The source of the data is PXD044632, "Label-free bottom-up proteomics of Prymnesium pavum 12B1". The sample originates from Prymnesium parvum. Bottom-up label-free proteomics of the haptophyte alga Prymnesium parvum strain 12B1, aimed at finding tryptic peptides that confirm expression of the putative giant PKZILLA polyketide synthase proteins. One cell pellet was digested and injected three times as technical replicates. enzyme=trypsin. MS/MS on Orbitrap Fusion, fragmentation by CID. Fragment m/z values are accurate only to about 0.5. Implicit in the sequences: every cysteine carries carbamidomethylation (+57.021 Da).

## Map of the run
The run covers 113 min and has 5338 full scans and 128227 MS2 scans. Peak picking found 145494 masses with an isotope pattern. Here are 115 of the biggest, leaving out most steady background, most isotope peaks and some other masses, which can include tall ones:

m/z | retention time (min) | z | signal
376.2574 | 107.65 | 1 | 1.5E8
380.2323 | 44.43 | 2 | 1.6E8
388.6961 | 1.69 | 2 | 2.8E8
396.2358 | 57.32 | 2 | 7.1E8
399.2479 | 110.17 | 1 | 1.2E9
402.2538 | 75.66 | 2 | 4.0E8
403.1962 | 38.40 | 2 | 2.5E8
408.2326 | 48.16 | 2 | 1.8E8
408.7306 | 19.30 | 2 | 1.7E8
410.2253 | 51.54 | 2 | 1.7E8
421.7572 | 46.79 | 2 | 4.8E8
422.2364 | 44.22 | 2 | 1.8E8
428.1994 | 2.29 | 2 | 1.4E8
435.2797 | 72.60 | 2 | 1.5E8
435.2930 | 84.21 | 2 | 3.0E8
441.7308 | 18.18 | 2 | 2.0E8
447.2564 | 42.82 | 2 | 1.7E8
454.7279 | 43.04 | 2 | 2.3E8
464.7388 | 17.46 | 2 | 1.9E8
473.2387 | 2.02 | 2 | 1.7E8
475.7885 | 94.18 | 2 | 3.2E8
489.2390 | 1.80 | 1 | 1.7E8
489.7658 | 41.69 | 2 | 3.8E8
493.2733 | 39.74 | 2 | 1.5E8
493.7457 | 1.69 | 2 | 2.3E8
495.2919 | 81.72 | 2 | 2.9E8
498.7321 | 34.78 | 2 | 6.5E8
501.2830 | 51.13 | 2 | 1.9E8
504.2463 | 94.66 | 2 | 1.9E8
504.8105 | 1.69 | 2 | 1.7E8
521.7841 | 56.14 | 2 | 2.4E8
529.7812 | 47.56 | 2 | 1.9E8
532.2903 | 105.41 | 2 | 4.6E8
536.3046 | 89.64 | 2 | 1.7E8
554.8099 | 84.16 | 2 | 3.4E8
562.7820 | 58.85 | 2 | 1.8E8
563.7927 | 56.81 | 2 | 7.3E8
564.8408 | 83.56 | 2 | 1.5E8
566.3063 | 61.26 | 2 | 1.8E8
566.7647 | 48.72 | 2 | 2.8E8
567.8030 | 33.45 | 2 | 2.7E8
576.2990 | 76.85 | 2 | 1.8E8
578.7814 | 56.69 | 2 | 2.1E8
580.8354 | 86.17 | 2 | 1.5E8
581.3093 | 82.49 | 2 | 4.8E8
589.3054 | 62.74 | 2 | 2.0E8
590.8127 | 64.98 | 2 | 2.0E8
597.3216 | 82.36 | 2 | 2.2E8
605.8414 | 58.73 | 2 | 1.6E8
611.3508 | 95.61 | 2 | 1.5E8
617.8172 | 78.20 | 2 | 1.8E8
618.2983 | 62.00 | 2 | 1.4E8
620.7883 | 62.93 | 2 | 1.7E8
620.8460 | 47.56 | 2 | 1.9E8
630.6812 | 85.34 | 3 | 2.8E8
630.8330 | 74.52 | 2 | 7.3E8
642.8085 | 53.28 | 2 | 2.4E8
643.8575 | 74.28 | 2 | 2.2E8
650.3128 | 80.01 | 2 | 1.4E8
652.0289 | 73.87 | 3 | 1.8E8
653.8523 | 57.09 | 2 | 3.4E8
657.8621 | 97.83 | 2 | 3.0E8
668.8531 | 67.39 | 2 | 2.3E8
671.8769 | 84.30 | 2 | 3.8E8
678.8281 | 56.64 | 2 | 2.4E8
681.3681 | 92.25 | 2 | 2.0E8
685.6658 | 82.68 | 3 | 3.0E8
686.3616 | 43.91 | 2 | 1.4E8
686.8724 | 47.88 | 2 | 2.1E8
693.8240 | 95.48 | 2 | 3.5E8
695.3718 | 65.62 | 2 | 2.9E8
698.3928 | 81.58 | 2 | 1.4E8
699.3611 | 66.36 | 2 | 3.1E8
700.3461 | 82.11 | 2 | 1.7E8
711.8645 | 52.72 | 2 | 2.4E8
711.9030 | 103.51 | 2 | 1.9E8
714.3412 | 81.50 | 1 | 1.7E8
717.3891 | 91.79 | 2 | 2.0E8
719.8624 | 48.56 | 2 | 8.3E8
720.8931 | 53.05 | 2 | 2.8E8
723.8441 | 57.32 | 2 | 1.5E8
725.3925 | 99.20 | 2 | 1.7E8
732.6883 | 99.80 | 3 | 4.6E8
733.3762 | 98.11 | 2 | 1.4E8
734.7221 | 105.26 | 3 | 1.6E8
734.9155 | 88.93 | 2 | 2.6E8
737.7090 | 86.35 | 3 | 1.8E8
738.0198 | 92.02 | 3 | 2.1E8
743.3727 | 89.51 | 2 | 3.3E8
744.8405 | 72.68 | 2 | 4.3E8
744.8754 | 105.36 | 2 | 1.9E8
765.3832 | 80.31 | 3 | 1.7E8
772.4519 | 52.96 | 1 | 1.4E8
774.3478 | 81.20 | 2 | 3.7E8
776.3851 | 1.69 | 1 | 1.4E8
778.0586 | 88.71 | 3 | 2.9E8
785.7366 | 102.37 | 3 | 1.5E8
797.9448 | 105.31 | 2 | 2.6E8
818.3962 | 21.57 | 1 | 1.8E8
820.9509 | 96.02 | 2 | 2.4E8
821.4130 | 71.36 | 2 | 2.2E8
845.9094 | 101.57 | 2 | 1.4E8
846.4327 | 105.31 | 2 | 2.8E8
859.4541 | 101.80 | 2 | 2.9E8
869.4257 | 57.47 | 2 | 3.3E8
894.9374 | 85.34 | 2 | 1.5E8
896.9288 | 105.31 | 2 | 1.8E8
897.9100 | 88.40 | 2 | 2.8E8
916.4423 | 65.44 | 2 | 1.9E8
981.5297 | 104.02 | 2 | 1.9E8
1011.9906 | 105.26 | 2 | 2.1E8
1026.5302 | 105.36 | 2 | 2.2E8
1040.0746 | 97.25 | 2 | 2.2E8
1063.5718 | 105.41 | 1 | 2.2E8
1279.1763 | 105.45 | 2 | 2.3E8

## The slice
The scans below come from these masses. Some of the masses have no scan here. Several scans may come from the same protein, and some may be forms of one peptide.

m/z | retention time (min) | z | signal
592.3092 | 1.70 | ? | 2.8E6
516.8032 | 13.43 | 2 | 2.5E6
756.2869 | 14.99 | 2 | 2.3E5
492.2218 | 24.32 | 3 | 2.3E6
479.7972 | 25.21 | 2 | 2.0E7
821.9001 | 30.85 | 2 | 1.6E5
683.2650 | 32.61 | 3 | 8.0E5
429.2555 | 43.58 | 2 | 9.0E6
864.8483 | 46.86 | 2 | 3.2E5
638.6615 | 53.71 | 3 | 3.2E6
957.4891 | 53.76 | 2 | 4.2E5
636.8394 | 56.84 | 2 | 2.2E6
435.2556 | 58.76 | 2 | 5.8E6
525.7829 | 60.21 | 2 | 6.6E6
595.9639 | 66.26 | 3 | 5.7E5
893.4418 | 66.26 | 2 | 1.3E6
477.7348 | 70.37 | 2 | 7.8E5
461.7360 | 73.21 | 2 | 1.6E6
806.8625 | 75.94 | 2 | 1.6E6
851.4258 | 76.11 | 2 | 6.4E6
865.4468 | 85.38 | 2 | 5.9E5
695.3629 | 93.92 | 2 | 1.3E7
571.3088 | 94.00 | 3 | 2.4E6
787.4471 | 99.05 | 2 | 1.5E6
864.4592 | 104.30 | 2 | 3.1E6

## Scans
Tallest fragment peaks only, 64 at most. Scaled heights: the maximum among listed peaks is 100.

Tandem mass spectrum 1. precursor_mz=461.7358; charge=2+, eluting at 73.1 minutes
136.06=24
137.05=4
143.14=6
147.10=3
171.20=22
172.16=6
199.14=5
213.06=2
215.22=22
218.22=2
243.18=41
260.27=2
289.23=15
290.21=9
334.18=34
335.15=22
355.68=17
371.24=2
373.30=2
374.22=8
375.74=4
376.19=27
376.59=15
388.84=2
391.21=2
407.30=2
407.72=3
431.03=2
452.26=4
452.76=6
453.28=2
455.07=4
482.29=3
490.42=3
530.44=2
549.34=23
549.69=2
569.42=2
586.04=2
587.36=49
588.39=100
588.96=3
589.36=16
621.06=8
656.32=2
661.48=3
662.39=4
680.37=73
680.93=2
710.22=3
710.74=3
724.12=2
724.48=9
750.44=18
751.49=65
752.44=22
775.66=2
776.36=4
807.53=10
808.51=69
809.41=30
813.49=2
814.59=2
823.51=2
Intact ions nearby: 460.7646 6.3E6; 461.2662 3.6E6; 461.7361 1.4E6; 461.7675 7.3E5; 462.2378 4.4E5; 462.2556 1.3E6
Fragment annotation:
147.10 y1
215.22 a2
218.22 y2
243.18 b2
374.22 b3
452.26 y4
452.76 precursor-H2O++
549.34 y5
662.39 y6-H2O
680.37 y6
776.36 b7
809.41 y7
Best candidate: IEMPSFAK
Match confidence: high
Other possibilities: none
Source protein: Uncharacterized protein (AB1Y20_002362, A0AB34JAW7)

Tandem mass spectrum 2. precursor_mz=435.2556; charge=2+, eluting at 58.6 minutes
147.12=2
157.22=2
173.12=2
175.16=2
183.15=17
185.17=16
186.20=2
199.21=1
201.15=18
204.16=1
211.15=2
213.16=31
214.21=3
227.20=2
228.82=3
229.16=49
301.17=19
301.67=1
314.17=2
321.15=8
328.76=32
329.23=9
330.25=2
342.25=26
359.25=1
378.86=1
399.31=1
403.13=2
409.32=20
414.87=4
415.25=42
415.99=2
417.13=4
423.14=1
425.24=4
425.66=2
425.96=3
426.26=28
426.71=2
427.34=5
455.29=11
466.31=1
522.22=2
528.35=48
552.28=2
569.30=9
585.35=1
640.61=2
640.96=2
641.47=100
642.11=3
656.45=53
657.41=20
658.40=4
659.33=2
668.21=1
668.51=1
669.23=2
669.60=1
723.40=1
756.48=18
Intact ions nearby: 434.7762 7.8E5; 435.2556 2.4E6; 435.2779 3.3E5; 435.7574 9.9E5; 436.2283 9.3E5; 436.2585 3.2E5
Fragment annotation:
201.15 a2
211.15 b2-H2O
229.16 b2
301.17 y3
314.17 a3
321.15 y6++
342.25 b3
415.25 y4
426.26 precursor-H2O++
455.29 b4
528.35 y5
569.30 b5
641.47 y6
756.48 y7
Best candidate: LDLINPGK
Match confidence: very high
Other possibilities: none
Source protein: Phosphofructokinase domain-containing protein (AB1Y20_004730, A0AB34IYD4)

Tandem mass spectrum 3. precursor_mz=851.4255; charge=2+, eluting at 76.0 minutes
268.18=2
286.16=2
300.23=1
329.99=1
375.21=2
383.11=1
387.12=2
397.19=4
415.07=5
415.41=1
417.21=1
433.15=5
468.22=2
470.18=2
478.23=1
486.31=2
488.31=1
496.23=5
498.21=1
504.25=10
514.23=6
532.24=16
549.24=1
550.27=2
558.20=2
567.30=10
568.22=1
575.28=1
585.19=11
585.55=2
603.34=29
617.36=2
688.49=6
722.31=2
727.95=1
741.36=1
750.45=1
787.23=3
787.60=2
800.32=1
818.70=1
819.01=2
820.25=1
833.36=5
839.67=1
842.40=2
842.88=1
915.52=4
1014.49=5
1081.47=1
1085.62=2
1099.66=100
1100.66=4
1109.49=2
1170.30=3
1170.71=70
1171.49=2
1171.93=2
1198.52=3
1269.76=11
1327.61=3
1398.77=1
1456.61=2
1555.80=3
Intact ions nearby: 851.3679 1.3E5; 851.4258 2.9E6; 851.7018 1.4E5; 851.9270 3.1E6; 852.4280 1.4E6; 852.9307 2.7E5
Fragment annotation:
415.07 b4-H2O
433.15 b4
504.25 y4
514.23 b5-H2O
532.24 b5
550.27 y10++
585.19 b6-H2O
603.34 b6
617.36 y5
688.49 y6
1014.49 b10
1085.62 b11
1099.66 y10
1100.66 y10 M+1
1170.71 y11
1198.52 b12
1269.76 y12
1327.61 b13
1555.80 b15
Best candidate: DSTEVAPSQVALEEVK
Match confidence: very high
Other possibilities: none
Source protein: Uncharacterized protein (AB1Y20_023395, A0AB34JDT7)

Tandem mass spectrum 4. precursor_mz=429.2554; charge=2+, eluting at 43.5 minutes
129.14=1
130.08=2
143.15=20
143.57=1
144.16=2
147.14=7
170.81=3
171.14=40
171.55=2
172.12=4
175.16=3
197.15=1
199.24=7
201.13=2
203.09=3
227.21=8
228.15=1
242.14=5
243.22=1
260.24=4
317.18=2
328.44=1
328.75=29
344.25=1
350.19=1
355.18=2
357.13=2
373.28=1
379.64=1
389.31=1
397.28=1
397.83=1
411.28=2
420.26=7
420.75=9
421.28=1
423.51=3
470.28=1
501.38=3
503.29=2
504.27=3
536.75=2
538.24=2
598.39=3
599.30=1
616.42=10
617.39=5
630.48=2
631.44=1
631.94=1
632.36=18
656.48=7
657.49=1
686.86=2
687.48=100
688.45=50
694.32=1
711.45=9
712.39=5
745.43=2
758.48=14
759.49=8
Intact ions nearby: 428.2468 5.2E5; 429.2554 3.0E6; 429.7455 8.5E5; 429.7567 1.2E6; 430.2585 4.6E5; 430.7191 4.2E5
Fragment annotation:
143.15 a2
147.14 y1
171.14 b2
242.14 b3
260.24 y2
357.13 b4
420.26 precursor-H2O++
501.38 y4
616.42 y5
617.39 y5 M+1
687.48 y6
688.45 y6 M+1
711.45 b7
712.39 b7 M+1
758.48 y7
759.49 y7 M+1
Best candidate: VAADQLIK
Match confidence: very high
Other possibilities: none
Source protein: Phosphofructokinase domain-containing protein (AB1Y20_004730, A0AB34IYD4)

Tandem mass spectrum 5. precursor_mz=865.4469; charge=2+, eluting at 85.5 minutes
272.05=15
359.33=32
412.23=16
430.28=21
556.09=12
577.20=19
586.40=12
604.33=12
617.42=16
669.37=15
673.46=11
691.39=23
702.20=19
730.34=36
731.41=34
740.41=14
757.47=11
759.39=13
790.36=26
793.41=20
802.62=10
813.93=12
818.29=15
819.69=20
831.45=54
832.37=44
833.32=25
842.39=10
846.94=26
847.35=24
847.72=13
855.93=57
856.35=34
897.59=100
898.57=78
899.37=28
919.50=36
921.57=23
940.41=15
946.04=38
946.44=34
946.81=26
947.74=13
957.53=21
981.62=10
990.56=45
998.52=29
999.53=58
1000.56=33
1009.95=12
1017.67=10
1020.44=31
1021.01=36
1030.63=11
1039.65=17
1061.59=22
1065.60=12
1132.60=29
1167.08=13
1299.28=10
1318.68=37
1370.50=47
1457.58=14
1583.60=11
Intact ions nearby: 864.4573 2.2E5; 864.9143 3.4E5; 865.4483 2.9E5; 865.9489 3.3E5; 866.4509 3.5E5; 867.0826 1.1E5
Fragment annotation:
412.23 b4
586.40 y6-H2O
604.33 y6
669.37 b7
673.46 y7-H2O
691.39 y7
740.41 b8
790.36 y8
793.41 b9-H2O
856.35 precursor-H2O++
919.50 y9
940.41 b10
990.56 y10
1039.65 b11
1061.59 y11
1132.60 y12
1318.68 y14
Best candidate: LGQLGEAAAEVSSADALK
Match confidence: very high
Other possibilities: none
Source protein: Armadillo-like helical domain-containing protein (AB1Y20_000903, A0AB34KAG6)

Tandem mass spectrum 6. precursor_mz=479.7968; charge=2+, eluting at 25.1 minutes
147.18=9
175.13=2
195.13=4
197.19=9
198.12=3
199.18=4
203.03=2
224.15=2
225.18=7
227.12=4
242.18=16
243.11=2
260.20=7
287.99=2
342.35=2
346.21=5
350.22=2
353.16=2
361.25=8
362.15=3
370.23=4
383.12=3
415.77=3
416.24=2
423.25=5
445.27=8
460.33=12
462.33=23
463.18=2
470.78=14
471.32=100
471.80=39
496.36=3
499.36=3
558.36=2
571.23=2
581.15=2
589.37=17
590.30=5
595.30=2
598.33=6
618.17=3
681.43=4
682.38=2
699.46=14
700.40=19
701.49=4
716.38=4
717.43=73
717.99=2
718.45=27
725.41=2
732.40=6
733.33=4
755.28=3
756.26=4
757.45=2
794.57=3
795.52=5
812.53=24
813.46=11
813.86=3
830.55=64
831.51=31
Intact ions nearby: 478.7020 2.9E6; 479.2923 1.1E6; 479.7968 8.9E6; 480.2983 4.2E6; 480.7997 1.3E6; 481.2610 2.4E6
Fragment annotation:
147.18 y1
224.15 b2-H2O
225.18 b2-NH3
242.18 b2
260.20 y2
342.35 a3
353.16 b3-NH3
361.25 y3
370.23 b3
460.33 y4
470.78 precursor-H2O++
499.36 b4
589.37 y5
590.30 y5 M+1
598.33 b5
681.43 b6-H2O
699.46 b6
700.40 y6-NH3
701.49 y6-NH3 M+1
717.43 y6
794.57 b7-H2O
795.52 b7-NH3
812.53 b7
830.55 y7
831.51 y7 M+1
Best candidate: KIQEVTLK
Match confidence: very high
Other possibilities: none
Source protein: Uncharacterized protein (AB1Y20_002362, A0AB34JAW7)

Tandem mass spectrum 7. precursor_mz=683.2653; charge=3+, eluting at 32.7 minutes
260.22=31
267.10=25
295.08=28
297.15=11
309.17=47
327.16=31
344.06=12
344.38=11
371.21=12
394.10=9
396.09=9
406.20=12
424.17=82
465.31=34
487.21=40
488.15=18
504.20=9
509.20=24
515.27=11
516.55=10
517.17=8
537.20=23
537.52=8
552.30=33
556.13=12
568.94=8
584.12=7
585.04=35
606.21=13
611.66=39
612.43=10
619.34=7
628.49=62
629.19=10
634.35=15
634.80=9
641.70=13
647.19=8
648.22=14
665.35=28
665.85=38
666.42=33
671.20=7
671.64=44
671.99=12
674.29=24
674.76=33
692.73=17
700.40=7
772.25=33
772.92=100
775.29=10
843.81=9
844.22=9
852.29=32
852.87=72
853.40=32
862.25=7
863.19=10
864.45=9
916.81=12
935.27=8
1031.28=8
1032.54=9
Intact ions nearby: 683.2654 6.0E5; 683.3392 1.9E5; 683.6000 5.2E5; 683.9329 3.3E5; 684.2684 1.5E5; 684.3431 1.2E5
Fragment annotation:
327.16 b3-H2O
487.21 b4-H2O
509.20 b8++
516.55 y8++
584.12 b10-H2O++
585.04 y9++
611.66 y14+++
619.34 y10-H2O++
628.49 y10++
647.19 b5-H2O
648.22 b5-NH3
665.35 b5
665.85 b11-H2O++
674.76 b11++
692.73 y11++
700.40 y5
772.25 y12++
775.29 b6-H2O
852.29 y13++
862.25 b7-H2O
863.19 y6 or b7-NH3
916.81 y14++
1031.28 y8
Best candidate: ESQCCQSHPAYTCYEK
Match confidence: very high
Other possibilities: none
Source protein: Uncharacterized protein (AB1Y20_008307, A0AB34IW90)

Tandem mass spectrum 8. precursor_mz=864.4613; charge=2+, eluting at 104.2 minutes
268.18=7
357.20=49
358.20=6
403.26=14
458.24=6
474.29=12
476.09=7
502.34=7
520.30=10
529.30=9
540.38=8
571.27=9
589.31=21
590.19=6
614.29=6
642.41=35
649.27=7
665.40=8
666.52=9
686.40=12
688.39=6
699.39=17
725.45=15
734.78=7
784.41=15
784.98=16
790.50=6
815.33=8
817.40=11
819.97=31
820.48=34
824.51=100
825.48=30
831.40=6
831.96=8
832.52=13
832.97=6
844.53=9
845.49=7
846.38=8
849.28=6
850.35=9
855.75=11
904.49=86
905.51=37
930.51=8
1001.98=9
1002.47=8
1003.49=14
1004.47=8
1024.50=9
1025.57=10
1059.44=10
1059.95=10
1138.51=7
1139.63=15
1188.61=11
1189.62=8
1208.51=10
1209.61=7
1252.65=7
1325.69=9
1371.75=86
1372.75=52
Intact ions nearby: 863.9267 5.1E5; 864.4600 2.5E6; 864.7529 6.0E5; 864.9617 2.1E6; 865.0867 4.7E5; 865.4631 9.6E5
Fragment annotation:
357.20 y4
358.20 y4 M+1
502.34 y5-H2O
520.30 y5
540.38 b5
725.45 b7
824.51 b8
825.48 b8 M+1
855.75 precursor-H2O++
904.49 y9
905.51 y9 M+1
1003.49 y10
1004.47 y10 M+1
1188.61 y12
1189.62 y12 M+1
1371.75 b13
1372.75 b13 M+1
Best candidate: LLAEIGQVPSEAYPVAA
Match confidence: high
Other possibilities: none
Source protein: Phosphofructokinase domain-containing protein (AB1Y20_004730, A0AB34IYD4)

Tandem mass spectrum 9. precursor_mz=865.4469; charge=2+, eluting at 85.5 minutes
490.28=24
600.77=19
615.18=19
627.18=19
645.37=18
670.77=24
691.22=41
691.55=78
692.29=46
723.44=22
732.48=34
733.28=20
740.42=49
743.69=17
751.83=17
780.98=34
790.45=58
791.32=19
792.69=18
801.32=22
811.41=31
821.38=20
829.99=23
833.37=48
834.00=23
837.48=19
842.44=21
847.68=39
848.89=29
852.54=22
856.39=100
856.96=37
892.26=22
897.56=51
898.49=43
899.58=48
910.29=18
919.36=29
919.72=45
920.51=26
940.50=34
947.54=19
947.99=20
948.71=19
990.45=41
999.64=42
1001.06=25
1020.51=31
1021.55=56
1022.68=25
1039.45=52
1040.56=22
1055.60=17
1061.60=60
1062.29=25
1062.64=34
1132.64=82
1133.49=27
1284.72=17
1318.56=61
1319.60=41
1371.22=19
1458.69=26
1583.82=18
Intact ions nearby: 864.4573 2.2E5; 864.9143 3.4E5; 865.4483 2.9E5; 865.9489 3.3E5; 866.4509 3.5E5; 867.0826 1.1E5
The same precursor as scan 5 and at about the same time. Shared peaks include that scan's b11, y7, y8, y9, y10, y11, y12 and y14.
Fragment annotation:
691.55 y7
723.44 b8-NH3
740.42 b8
790.45 y8
791.32 y8 M+1
811.41 b9
856.39 precursor-H2O++
919.72 y9
940.50 b10
990.45 y10
1021.55 b11-H2O
1022.68 b11-H2O M+1
1039.45 b11
1040.56 b11 M+1
1061.60 y11
1132.64 y12
1133.49 y12 M+1
1284.72 b14
1318.56 y14
1319.60 y14 M+1
1583.82 b17
Best candidate: LGQLGEAAAEVSSADALK
Match confidence: very high
Other possibilities: none
Source protein: Armadillo-like helical domain-containing protein (AB1Y20_000903, A0AB34KAG6)

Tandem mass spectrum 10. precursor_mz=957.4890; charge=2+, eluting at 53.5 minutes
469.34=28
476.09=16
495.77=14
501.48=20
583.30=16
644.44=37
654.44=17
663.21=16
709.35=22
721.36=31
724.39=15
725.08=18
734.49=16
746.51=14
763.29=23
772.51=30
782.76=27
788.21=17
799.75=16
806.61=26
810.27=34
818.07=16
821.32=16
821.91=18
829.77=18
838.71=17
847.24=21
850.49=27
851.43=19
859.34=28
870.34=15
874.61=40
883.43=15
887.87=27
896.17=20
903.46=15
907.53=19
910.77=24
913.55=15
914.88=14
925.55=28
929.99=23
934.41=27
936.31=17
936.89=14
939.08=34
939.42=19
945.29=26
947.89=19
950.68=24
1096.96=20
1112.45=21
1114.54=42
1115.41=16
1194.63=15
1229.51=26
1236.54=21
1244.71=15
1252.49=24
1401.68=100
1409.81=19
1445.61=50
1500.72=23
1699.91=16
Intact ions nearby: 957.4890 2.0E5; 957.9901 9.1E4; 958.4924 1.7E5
Fragment annotation:
469.34 y4
583.30 y5
850.49 y16++
870.34 b9-NH3
1114.54 y10
1115.41 y10 M+1
1229.51 y11
1244.71 b12
1401.68 y13
1445.61 b14
1500.72 y14
1699.91 y16
Best candidate: TIAQVTADSIDESNPPKK
Match confidence: very high
Other possibilities: none
Source protein: Phosphofructokinase domain-containing protein (AB1Y20_004730, A0AB34IYD4)

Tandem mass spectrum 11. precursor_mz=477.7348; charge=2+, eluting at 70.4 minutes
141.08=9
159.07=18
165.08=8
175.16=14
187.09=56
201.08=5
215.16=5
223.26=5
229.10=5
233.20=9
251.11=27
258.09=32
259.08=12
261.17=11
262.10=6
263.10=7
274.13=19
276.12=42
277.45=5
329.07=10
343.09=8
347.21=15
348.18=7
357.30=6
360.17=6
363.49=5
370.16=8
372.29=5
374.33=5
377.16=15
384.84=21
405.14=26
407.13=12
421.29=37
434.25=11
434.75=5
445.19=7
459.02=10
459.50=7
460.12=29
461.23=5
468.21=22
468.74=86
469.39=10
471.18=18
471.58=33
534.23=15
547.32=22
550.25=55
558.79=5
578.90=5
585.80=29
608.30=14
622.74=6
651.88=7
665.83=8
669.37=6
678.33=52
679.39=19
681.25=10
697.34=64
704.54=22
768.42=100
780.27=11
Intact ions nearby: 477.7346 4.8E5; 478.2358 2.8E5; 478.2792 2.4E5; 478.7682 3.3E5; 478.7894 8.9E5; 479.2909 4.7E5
Fragment annotation:
159.07 a2
175.16 y1
187.09 b2
258.09 b3
274.13 y2
276.12 y4++
377.16 a4
384.84 y6++
405.14 b4
421.29 y3
468.74 precursor-H2O++
534.23 b5
550.25 y4
681.25 b6
697.34 y5
768.42 y6
780.27 b7
Best candidate: GEAFEFVR
Match confidence: very high
Other possibilities: none
Source protein: Mitochondrial inner membrane protease subunit (AB1Y20_011696, A0AB34II63)

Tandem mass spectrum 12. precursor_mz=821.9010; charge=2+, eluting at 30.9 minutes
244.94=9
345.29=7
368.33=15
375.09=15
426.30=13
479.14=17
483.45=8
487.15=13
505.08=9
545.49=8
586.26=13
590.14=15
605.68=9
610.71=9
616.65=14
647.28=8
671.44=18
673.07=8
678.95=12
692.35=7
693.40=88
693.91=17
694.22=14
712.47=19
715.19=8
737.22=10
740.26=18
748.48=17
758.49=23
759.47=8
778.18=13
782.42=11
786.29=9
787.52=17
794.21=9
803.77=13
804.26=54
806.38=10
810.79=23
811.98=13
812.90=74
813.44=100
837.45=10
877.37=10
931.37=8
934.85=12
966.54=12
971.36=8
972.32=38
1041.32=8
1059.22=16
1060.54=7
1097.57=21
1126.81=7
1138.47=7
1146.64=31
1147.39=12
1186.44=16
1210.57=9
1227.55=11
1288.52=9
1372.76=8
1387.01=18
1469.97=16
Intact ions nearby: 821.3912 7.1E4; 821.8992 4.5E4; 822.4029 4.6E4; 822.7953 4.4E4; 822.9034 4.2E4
Fragment annotation:
345.29 y3
426.30 b4
487.15 y5
616.65 y6
693.40 y14++
712.47 b7
812.90 precursor-H2O++
931.37 y9
1138.47 b11-H2O
1146.64 y11
1210.57 b12-NH3
1227.55 b12
1288.52 y13
Best candidate: EKPAASQADEEAAAVR
Match confidence: very high
Other possibilities: none
Source protein: PDZ domain-containing protein (AB1Y20_013720, A0AB34IJW3)

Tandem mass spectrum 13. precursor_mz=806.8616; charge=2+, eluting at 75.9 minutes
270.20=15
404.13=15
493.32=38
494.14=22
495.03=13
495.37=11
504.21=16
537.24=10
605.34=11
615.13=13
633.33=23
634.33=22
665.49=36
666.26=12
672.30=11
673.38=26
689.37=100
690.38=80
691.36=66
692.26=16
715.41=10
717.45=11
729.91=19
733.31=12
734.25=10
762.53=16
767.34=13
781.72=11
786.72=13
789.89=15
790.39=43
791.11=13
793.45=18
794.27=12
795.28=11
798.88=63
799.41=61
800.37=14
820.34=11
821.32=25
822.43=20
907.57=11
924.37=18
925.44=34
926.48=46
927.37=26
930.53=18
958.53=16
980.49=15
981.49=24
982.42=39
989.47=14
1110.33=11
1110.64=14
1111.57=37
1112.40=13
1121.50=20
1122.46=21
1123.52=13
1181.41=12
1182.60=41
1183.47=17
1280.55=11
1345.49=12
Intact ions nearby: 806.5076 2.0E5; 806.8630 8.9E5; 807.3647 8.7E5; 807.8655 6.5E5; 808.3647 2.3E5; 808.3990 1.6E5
Fragment annotation:
270.20 b3
493.32 y4
504.21 b5
605.34 a6
633.33 b6
672.30 y6-NH3 or y11++
689.37 y6
793.45 b7
820.34 y7
924.37 b8
980.49 y8
Best candidate: GVLYAECMPVGTCR
Match confidence: high
Other possibilities: none
Source protein: Uncharacterized protein (AB1Y20_008307, A0AB34IW90)

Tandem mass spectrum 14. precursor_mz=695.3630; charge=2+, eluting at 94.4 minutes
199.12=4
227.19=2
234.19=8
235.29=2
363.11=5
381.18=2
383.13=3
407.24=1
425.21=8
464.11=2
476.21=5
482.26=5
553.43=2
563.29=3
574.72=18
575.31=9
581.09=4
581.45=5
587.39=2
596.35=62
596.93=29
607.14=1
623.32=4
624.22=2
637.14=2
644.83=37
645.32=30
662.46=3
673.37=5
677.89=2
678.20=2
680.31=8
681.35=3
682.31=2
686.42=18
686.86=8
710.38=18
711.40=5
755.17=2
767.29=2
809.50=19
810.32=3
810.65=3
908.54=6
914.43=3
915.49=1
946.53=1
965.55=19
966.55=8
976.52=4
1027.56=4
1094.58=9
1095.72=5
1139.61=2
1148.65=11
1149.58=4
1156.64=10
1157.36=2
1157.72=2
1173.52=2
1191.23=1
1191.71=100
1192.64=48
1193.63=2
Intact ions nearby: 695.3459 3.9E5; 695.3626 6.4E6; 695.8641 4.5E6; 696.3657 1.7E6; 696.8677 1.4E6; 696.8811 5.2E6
Fragment annotation:
199.12 b2
234.19 y2
363.11 y3
407.24 b4-H2O
425.21 b4
476.21 y4
482.26 b5
563.29 b6-H2O
581.45 b6
596.35 y11++
623.32 y5
624.22 y5 M+1
644.83 y12++
662.46 b7-H2O
680.31 b7
681.35 b7 M+1
686.42 precursor-H2O++
710.38 y6
711.40 y6 M+1
809.50 y7
810.32 y7 M+1
908.54 y8
914.43 b9
915.49 b9 M+1
965.55 y9
966.55 y9 M+1
1027.56 b10
1094.58 y10
1095.72 y10 M+1
1139.61 b11-NH3
1156.64 b11
1191.71 y11
1192.64 y11 M+1
Best candidate: TPPEGVVSFLESK
Match confidence: very high
Other possibilities: none
Source protein: Uncharacterized protein (AB1Y20_002362, A0AB34JAW7)

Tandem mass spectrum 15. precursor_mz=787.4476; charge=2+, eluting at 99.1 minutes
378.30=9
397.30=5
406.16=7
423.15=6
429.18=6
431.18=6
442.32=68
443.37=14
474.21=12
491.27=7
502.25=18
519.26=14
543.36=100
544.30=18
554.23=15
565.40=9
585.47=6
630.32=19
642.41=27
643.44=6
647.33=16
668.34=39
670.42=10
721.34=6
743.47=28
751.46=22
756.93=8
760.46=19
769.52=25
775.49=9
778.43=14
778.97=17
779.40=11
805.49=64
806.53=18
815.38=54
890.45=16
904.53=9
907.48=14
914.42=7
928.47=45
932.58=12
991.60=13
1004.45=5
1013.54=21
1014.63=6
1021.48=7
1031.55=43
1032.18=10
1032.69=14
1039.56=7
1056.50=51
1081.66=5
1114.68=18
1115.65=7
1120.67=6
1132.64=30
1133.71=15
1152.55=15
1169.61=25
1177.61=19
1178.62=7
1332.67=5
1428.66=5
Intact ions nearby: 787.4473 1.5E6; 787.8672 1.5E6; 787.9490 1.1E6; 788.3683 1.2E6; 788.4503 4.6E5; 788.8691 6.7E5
Fragment annotation:
397.30 b4
442.32 y4
443.37 y4 M+1
543.36 y5
544.30 y5 M+1
565.40 b6-H2O
642.41 y6
643.44 y6 M+1
670.42 b7
751.46 b8-H2O
769.52 b8
778.43 precursor-H2O++
805.49 y7
806.53 y7 M+1
904.53 y8
914.42 b9-H2O
932.58 b9
991.60 y9
1013.54 b10-H2O
1014.63 b10-H2O M+1
1031.55 b10
1114.68 b11-H2O
1120.67 y10
1132.64 b11
1133.71 b11 M+1
1177.61 y11
1178.62 y11 M+1
Best candidate: GLLLGESVYVTPGIR
Match confidence: very high
Other possibilities: none
Source protein: Phosphofructokinase domain-containing protein (AB1Y20_004730, A0AB34IYD4)

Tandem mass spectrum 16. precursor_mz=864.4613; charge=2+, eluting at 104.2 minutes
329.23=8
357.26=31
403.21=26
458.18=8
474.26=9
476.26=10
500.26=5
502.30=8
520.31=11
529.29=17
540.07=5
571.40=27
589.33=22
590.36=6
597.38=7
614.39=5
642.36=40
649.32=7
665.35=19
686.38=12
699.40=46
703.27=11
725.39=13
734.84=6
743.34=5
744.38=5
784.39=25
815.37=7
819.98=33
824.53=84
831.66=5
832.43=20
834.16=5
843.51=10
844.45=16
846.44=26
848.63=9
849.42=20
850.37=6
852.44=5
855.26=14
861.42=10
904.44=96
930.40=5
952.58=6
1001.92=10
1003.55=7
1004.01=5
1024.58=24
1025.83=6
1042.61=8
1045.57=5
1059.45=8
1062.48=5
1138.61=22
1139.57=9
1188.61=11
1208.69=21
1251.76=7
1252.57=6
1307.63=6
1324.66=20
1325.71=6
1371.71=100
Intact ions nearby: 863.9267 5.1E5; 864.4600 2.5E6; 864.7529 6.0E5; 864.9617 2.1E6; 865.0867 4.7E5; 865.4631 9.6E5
The same precursor as scan 8 and at about the same time. Recurring here: scan 8's b7, b8, b13, y4, y5, y9, y10 and y12.
Fragment annotation:
357.26 y4
502.30 y5-H2O
520.31 y5
597.38 b6
725.39 b7
824.53 b8
904.44 y9
1003.55 y10
1188.61 y12
1208.69 b12
1371.71 b13
Best candidate: LLAEIGQVPSEAYPVAA
Match confidence: high
Other possibilities: none
Source protein: Phosphofructokinase domain-containing protein (AB1Y20_004730, A0AB34IYD4)

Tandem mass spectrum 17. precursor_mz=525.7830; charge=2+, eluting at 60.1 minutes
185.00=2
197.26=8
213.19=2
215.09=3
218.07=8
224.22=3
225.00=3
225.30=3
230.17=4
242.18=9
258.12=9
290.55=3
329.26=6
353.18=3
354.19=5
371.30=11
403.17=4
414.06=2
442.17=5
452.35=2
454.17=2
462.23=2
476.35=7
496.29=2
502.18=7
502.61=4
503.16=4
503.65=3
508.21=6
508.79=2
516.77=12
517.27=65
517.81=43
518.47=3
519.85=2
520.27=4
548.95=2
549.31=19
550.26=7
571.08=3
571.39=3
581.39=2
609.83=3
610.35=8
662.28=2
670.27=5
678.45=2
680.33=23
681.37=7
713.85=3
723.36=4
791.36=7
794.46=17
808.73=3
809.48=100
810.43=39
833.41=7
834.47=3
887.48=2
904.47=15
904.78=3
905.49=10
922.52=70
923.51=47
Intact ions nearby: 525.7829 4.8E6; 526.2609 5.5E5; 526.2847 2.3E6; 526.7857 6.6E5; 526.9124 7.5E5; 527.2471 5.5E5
Relative to scan 1, the neutral mass is about 128.09 Da heavier. Shared peaks include scan 1's y2, y4, y5, y6 and y7. Shifted by that mass: that scan's b2 to 371.30 (b3 here), b3 to 502.18 (b4 here), b7 to 904.47 (b8 here).
Fragment annotation:
218.07 y2
224.22 b2-H2O
242.18 b2
353.18 b3-H2O
354.19 b3-NH3
371.30 b3
452.35 y4
502.18 b4
517.27 precursor-H2O++
549.31 y5
550.26 y5 M+1
581.39 b5-H2O
662.28 y6-H2O
680.33 y6
681.37 y6 M+1
791.36 y7-H2O
809.48 y7
810.43 y7 M+1
833.41 b7
834.47 b7 M+1
887.48 b8-NH3
904.47 b8
922.52 y8
923.51 y8 M+1
Best candidate: KIEMPSFAK
Match confidence: very high
Other possibilities: none
Source protein: Uncharacterized protein (AB1Y20_002362, A0AB34JAW7)

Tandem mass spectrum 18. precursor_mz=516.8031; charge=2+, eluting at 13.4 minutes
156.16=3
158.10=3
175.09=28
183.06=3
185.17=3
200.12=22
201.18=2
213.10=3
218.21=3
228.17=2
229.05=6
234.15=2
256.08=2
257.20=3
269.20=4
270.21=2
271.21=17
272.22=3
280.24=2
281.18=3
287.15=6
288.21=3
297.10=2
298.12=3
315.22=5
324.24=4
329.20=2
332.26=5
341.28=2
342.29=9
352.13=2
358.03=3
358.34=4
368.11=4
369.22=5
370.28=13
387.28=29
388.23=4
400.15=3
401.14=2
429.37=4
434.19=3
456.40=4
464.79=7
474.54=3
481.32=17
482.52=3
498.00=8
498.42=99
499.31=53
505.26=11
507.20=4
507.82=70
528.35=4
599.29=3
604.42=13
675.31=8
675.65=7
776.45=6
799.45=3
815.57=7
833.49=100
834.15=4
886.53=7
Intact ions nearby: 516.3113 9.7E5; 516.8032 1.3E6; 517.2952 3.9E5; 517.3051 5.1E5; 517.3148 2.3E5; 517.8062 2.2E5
Fragment annotation:
183.06 b2-NH3
200.12 b2
234.15 y2
257.20 b3
341.28 b4-NH3
358.34 b4
429.37 b5
434.19 y4
481.32 y10++
505.26 y5
507.82 precursor-H2O++
528.35 b6
599.29 b7
604.42 y6
675.31 y7
776.45 y8
799.45 b9
833.49 y9
886.53 b10
Best candidate: AKGTAVASLSK
Match confidence: very high
Other possibilities: none
Source protein: Uncharacterized protein (AB1Y20_002362, A0AB34JAW7)

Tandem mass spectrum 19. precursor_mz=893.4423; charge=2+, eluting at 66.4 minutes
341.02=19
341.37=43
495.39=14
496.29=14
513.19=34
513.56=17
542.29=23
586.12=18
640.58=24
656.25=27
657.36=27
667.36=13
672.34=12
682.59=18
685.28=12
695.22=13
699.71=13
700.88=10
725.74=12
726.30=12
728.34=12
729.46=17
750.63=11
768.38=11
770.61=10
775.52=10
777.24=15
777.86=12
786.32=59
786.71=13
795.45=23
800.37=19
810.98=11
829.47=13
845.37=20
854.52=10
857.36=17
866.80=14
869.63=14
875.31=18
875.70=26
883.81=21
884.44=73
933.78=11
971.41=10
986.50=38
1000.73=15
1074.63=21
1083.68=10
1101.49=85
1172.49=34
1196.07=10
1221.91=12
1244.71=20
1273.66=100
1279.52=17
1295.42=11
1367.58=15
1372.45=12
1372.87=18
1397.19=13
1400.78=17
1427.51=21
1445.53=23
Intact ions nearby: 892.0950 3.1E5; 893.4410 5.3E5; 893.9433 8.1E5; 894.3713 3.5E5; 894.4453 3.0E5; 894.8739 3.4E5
Compared with scan 10, this peptide measures about 128.09 Da lighter. Shared peaks include that scan's b12 and b14. Shifted by that mass: scan 10's y4 to 341.37 (y3 here), y10 to 986.50 (y9 here), y11 to 1101.49 (y10 here), y13 to 1273.66 (y12 here), y14 to 1372.87 (y13 here).
Fragment annotation:
341.37 y3
495.39 b5-H2O
496.29 b5-NH3
513.19 b5
542.29 y5
667.36 b7-H2O
685.28 b7
768.38 y7-H2O
786.32 y7
800.37 b8
884.44 precursor-H2O++
986.50 y9
1101.49 y10
1172.49 y11
1244.71 b12
1273.66 y12
1372.87 y13
1427.51 b14-H2O
1445.53 b14
Best candidate: TIAQVTADSIDESNPPK
Match confidence: very high
Other possibilities: none
Source protein: Phosphofructokinase domain-containing protein (AB1Y20_004730, A0AB34IYD4)

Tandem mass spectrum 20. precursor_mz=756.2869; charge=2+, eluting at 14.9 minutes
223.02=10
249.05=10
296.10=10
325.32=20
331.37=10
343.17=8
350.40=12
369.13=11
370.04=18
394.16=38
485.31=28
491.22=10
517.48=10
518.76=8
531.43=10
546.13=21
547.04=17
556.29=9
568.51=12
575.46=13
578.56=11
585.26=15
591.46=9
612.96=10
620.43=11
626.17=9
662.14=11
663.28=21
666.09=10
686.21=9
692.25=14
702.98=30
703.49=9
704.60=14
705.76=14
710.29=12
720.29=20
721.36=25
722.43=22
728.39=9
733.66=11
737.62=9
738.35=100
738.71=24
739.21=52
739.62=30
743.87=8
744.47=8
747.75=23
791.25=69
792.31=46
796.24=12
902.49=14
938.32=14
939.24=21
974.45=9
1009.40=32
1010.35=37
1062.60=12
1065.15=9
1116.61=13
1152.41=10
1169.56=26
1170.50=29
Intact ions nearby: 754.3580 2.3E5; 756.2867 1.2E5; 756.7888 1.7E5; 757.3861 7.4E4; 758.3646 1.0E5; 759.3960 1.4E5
Fragment annotation:
343.17 b4
485.31 b5-H2O
546.13 a6
556.29 b6-H2O
585.26 y10++
663.28 y12++
721.36 b7
791.25 y7
792.31 y7 M+1
938.32 y8
1009.40 y9
1152.41 y10-NH3
1169.56 y10
Best candidate: EGGVCAM(+15.99)DEDNGNK
Match confidence: very high
Other possibilities: none
Source protein: Phosphofructokinase domain-containing protein (AB1Y20_004730, A0AB34IYD4)

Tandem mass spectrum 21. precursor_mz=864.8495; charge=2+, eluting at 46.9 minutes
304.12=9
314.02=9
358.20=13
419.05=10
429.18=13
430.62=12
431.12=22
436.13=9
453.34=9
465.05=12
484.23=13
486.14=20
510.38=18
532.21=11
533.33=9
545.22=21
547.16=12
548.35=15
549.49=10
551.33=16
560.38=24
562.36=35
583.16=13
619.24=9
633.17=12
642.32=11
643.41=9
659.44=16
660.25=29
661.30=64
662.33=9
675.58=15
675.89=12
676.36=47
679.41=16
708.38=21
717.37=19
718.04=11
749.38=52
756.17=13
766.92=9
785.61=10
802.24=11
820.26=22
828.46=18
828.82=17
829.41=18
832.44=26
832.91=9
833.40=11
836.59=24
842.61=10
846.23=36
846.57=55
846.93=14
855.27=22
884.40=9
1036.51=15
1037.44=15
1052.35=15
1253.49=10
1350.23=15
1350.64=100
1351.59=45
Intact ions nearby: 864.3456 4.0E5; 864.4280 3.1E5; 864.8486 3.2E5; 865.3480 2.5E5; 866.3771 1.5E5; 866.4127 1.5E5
Fragment annotation: nothing assigned
Best candidate: unassigned

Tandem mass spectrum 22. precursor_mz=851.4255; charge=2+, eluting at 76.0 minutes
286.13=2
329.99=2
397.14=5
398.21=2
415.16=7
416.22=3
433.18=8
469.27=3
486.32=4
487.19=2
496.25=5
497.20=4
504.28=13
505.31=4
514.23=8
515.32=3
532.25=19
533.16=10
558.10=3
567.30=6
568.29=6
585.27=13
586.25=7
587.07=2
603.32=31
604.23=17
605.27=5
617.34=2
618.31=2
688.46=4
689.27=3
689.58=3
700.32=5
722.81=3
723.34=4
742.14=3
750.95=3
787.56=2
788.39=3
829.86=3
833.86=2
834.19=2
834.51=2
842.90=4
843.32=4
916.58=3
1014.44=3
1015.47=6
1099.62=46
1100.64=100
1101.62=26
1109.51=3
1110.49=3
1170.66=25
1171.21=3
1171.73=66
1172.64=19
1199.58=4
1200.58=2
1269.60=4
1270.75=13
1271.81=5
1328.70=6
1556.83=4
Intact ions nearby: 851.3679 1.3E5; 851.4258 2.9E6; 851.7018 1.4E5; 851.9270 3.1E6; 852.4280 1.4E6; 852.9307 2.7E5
Same precursor as scan 3 and at about the same time. Shared peaks include that scan's b5, b6, b10, y4, y5, y6, y10 and y11.
Fragment annotation:
286.13 b3-H2O
415.16 b4-H2O
416.22 b4-H2O M+1
433.18 b4
486.32 y4-H2O
504.28 y4
505.31 y4 M+1
514.23 b5-H2O
515.32 b5-H2O M+1
532.25 b5
585.27 b6-H2O
603.32 b6
617.34 y5
688.46 y6
700.32 b7
787.56 y7
1014.44 b10
1099.62 y10
1170.66 y11
Best candidate: DSTEVAPSQVALEEVK
Match confidence: very high
Other possibilities: none
Source protein: Uncharacterized protein (AB1Y20_023395, A0AB34JDT7)

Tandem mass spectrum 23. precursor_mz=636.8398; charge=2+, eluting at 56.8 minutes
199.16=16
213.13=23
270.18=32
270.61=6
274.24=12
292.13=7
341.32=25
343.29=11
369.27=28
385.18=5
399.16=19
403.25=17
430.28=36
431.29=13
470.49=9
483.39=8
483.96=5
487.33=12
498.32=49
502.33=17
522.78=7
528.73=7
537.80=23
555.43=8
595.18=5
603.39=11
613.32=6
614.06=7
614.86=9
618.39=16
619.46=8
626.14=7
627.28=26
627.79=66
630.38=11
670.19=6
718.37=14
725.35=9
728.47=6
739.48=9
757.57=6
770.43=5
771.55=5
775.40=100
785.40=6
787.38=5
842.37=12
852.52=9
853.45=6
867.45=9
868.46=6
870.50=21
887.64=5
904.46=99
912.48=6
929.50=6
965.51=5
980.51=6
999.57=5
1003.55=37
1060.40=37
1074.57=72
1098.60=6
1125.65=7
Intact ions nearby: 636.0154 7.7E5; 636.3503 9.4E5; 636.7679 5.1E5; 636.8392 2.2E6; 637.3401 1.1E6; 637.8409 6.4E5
Fragment annotation:
199.16 b2
270.18 b3
274.24 y2
341.32 a4
369.27 b4
385.18 y3-H2O
403.25 y3
498.32 b5
502.33 y4
537.80 y10++
555.43 b6
603.39 y5
627.79 precursor-H2O++
718.37 y6
771.55 b8
775.40 y7
852.52 b9-H2O
853.45 b9-H2O M+1
870.50 b9
904.46 y8
999.57 b10
1003.55 y9
1074.57 y10
1098.60 b11
Best candidate: VVAVEGDTVEVR
Match confidence: very high
Other possibilities: none
Source protein: Mitochondrial inner membrane protease subunit (AB1Y20_011696, A0AB34II63)

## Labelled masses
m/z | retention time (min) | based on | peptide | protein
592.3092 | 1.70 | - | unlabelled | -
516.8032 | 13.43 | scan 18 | AKGTAVASLSK | Uncharacterized protein (A0AB34JAW7)
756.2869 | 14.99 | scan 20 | EGGVCAM(+15.99)DEDNGNK | Phosphofructokinase domain-containing protein (A0AB34IYD4)
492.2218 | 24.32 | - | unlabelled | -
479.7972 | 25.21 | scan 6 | KIQEVTLK | Uncharacterized protein (A0AB34JAW7)
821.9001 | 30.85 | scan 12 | EKPAASQADEEAAAVR | PDZ domain-containing protein (A0AB34IJW3)
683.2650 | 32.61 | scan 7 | ESQCCQSHPAYTCYEK | Uncharacterized protein (A0AB34IW90)
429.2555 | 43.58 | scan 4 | VAADQLIK | Phosphofructokinase domain-containing protein (A0AB34IYD4)
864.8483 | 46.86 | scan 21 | unlabelled | -
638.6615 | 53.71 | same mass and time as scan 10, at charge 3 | TIAQVTADSIDESNPPKK | Phosphofructokinase domain-containing protein (A0AB34IYD4)
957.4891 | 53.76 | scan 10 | TIAQVTADSIDESNPPKK | Phosphofructokinase domain-containing protein (A0AB34IYD4)
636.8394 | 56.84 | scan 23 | VVAVEGDTVEVR | Mitochondrial inner membrane protease subunit (A0AB34II63)
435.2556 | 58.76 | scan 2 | LDLINPGK | Phosphofructokinase domain-containing protein (A0AB34IYD4)
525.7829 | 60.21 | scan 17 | KIEMPSFAK | Uncharacterized protein (A0AB34JAW7)
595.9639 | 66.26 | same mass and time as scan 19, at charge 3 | TIAQVTADSIDESNPPK | Phosphofructokinase domain-containing protein (A0AB34IYD4)
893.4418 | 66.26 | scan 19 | TIAQVTADSIDESNPPK | Phosphofructokinase domain-containing protein (A0AB34IYD4)
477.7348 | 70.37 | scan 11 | GEAFEFVR | Mitochondrial inner membrane protease subunit (A0AB34II63)
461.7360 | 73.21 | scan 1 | IEMPSFAK | Uncharacterized protein (A0AB34JAW7)
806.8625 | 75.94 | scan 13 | GVLYAECMPVGTCR | Uncharacterized protein (A0AB34IW90)
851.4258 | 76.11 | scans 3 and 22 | DSTEVAPSQVALEEVK | Uncharacterized protein (A0AB34JDT7)
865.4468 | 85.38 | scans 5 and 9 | LGQLGEAAAEVSSADALK | Armadillo-like helical domain-containing protein (A0AB34KAG6)
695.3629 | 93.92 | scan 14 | TPPEGVVSFLESK | Uncharacterized protein (A0AB34JAW7)
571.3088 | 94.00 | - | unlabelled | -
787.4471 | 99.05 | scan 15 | GLLLGESVYVTPGIR | Phosphofructokinase domain-containing protein (A0AB34IYD4)
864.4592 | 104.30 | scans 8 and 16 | LLAEIGQVPSEAYPVAA | Phosphofructokinase domain-containing protein (A0AB34IYD4)

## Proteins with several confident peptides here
- Scans 1, 6, 14, 17 and 18: 5 peptides of Uncharacterized protein (AB1Y20_002362, A0AB34JAW7). These scans cover residues 11-30, 48-60 and 87-94 of its 159 residues.
- Scans 2, 4, 8, 10, 15, 16, 19 and 20: 7 peptides of Phosphofructokinase domain-containing protein (AB1Y20_004730, A0AB34IYD4). These scans cover residues 6-23, 65-79, 121-128, 313-320, 372-385 and 410-426 of its 426 residues.
- Scans 7 and 13: 2 peptides of Uncharacterized protein (AB1Y20_008307, A0AB34IW90). These scans cover residues 30-59 of its 425 residues.
- Scans 11 and 23: 2 peptides of Mitochondrial inner membrane protease subunit (AB1Y20_011696, A0AB34II63). These scans cover residues 89-96 and 176-187 of its 268 residues.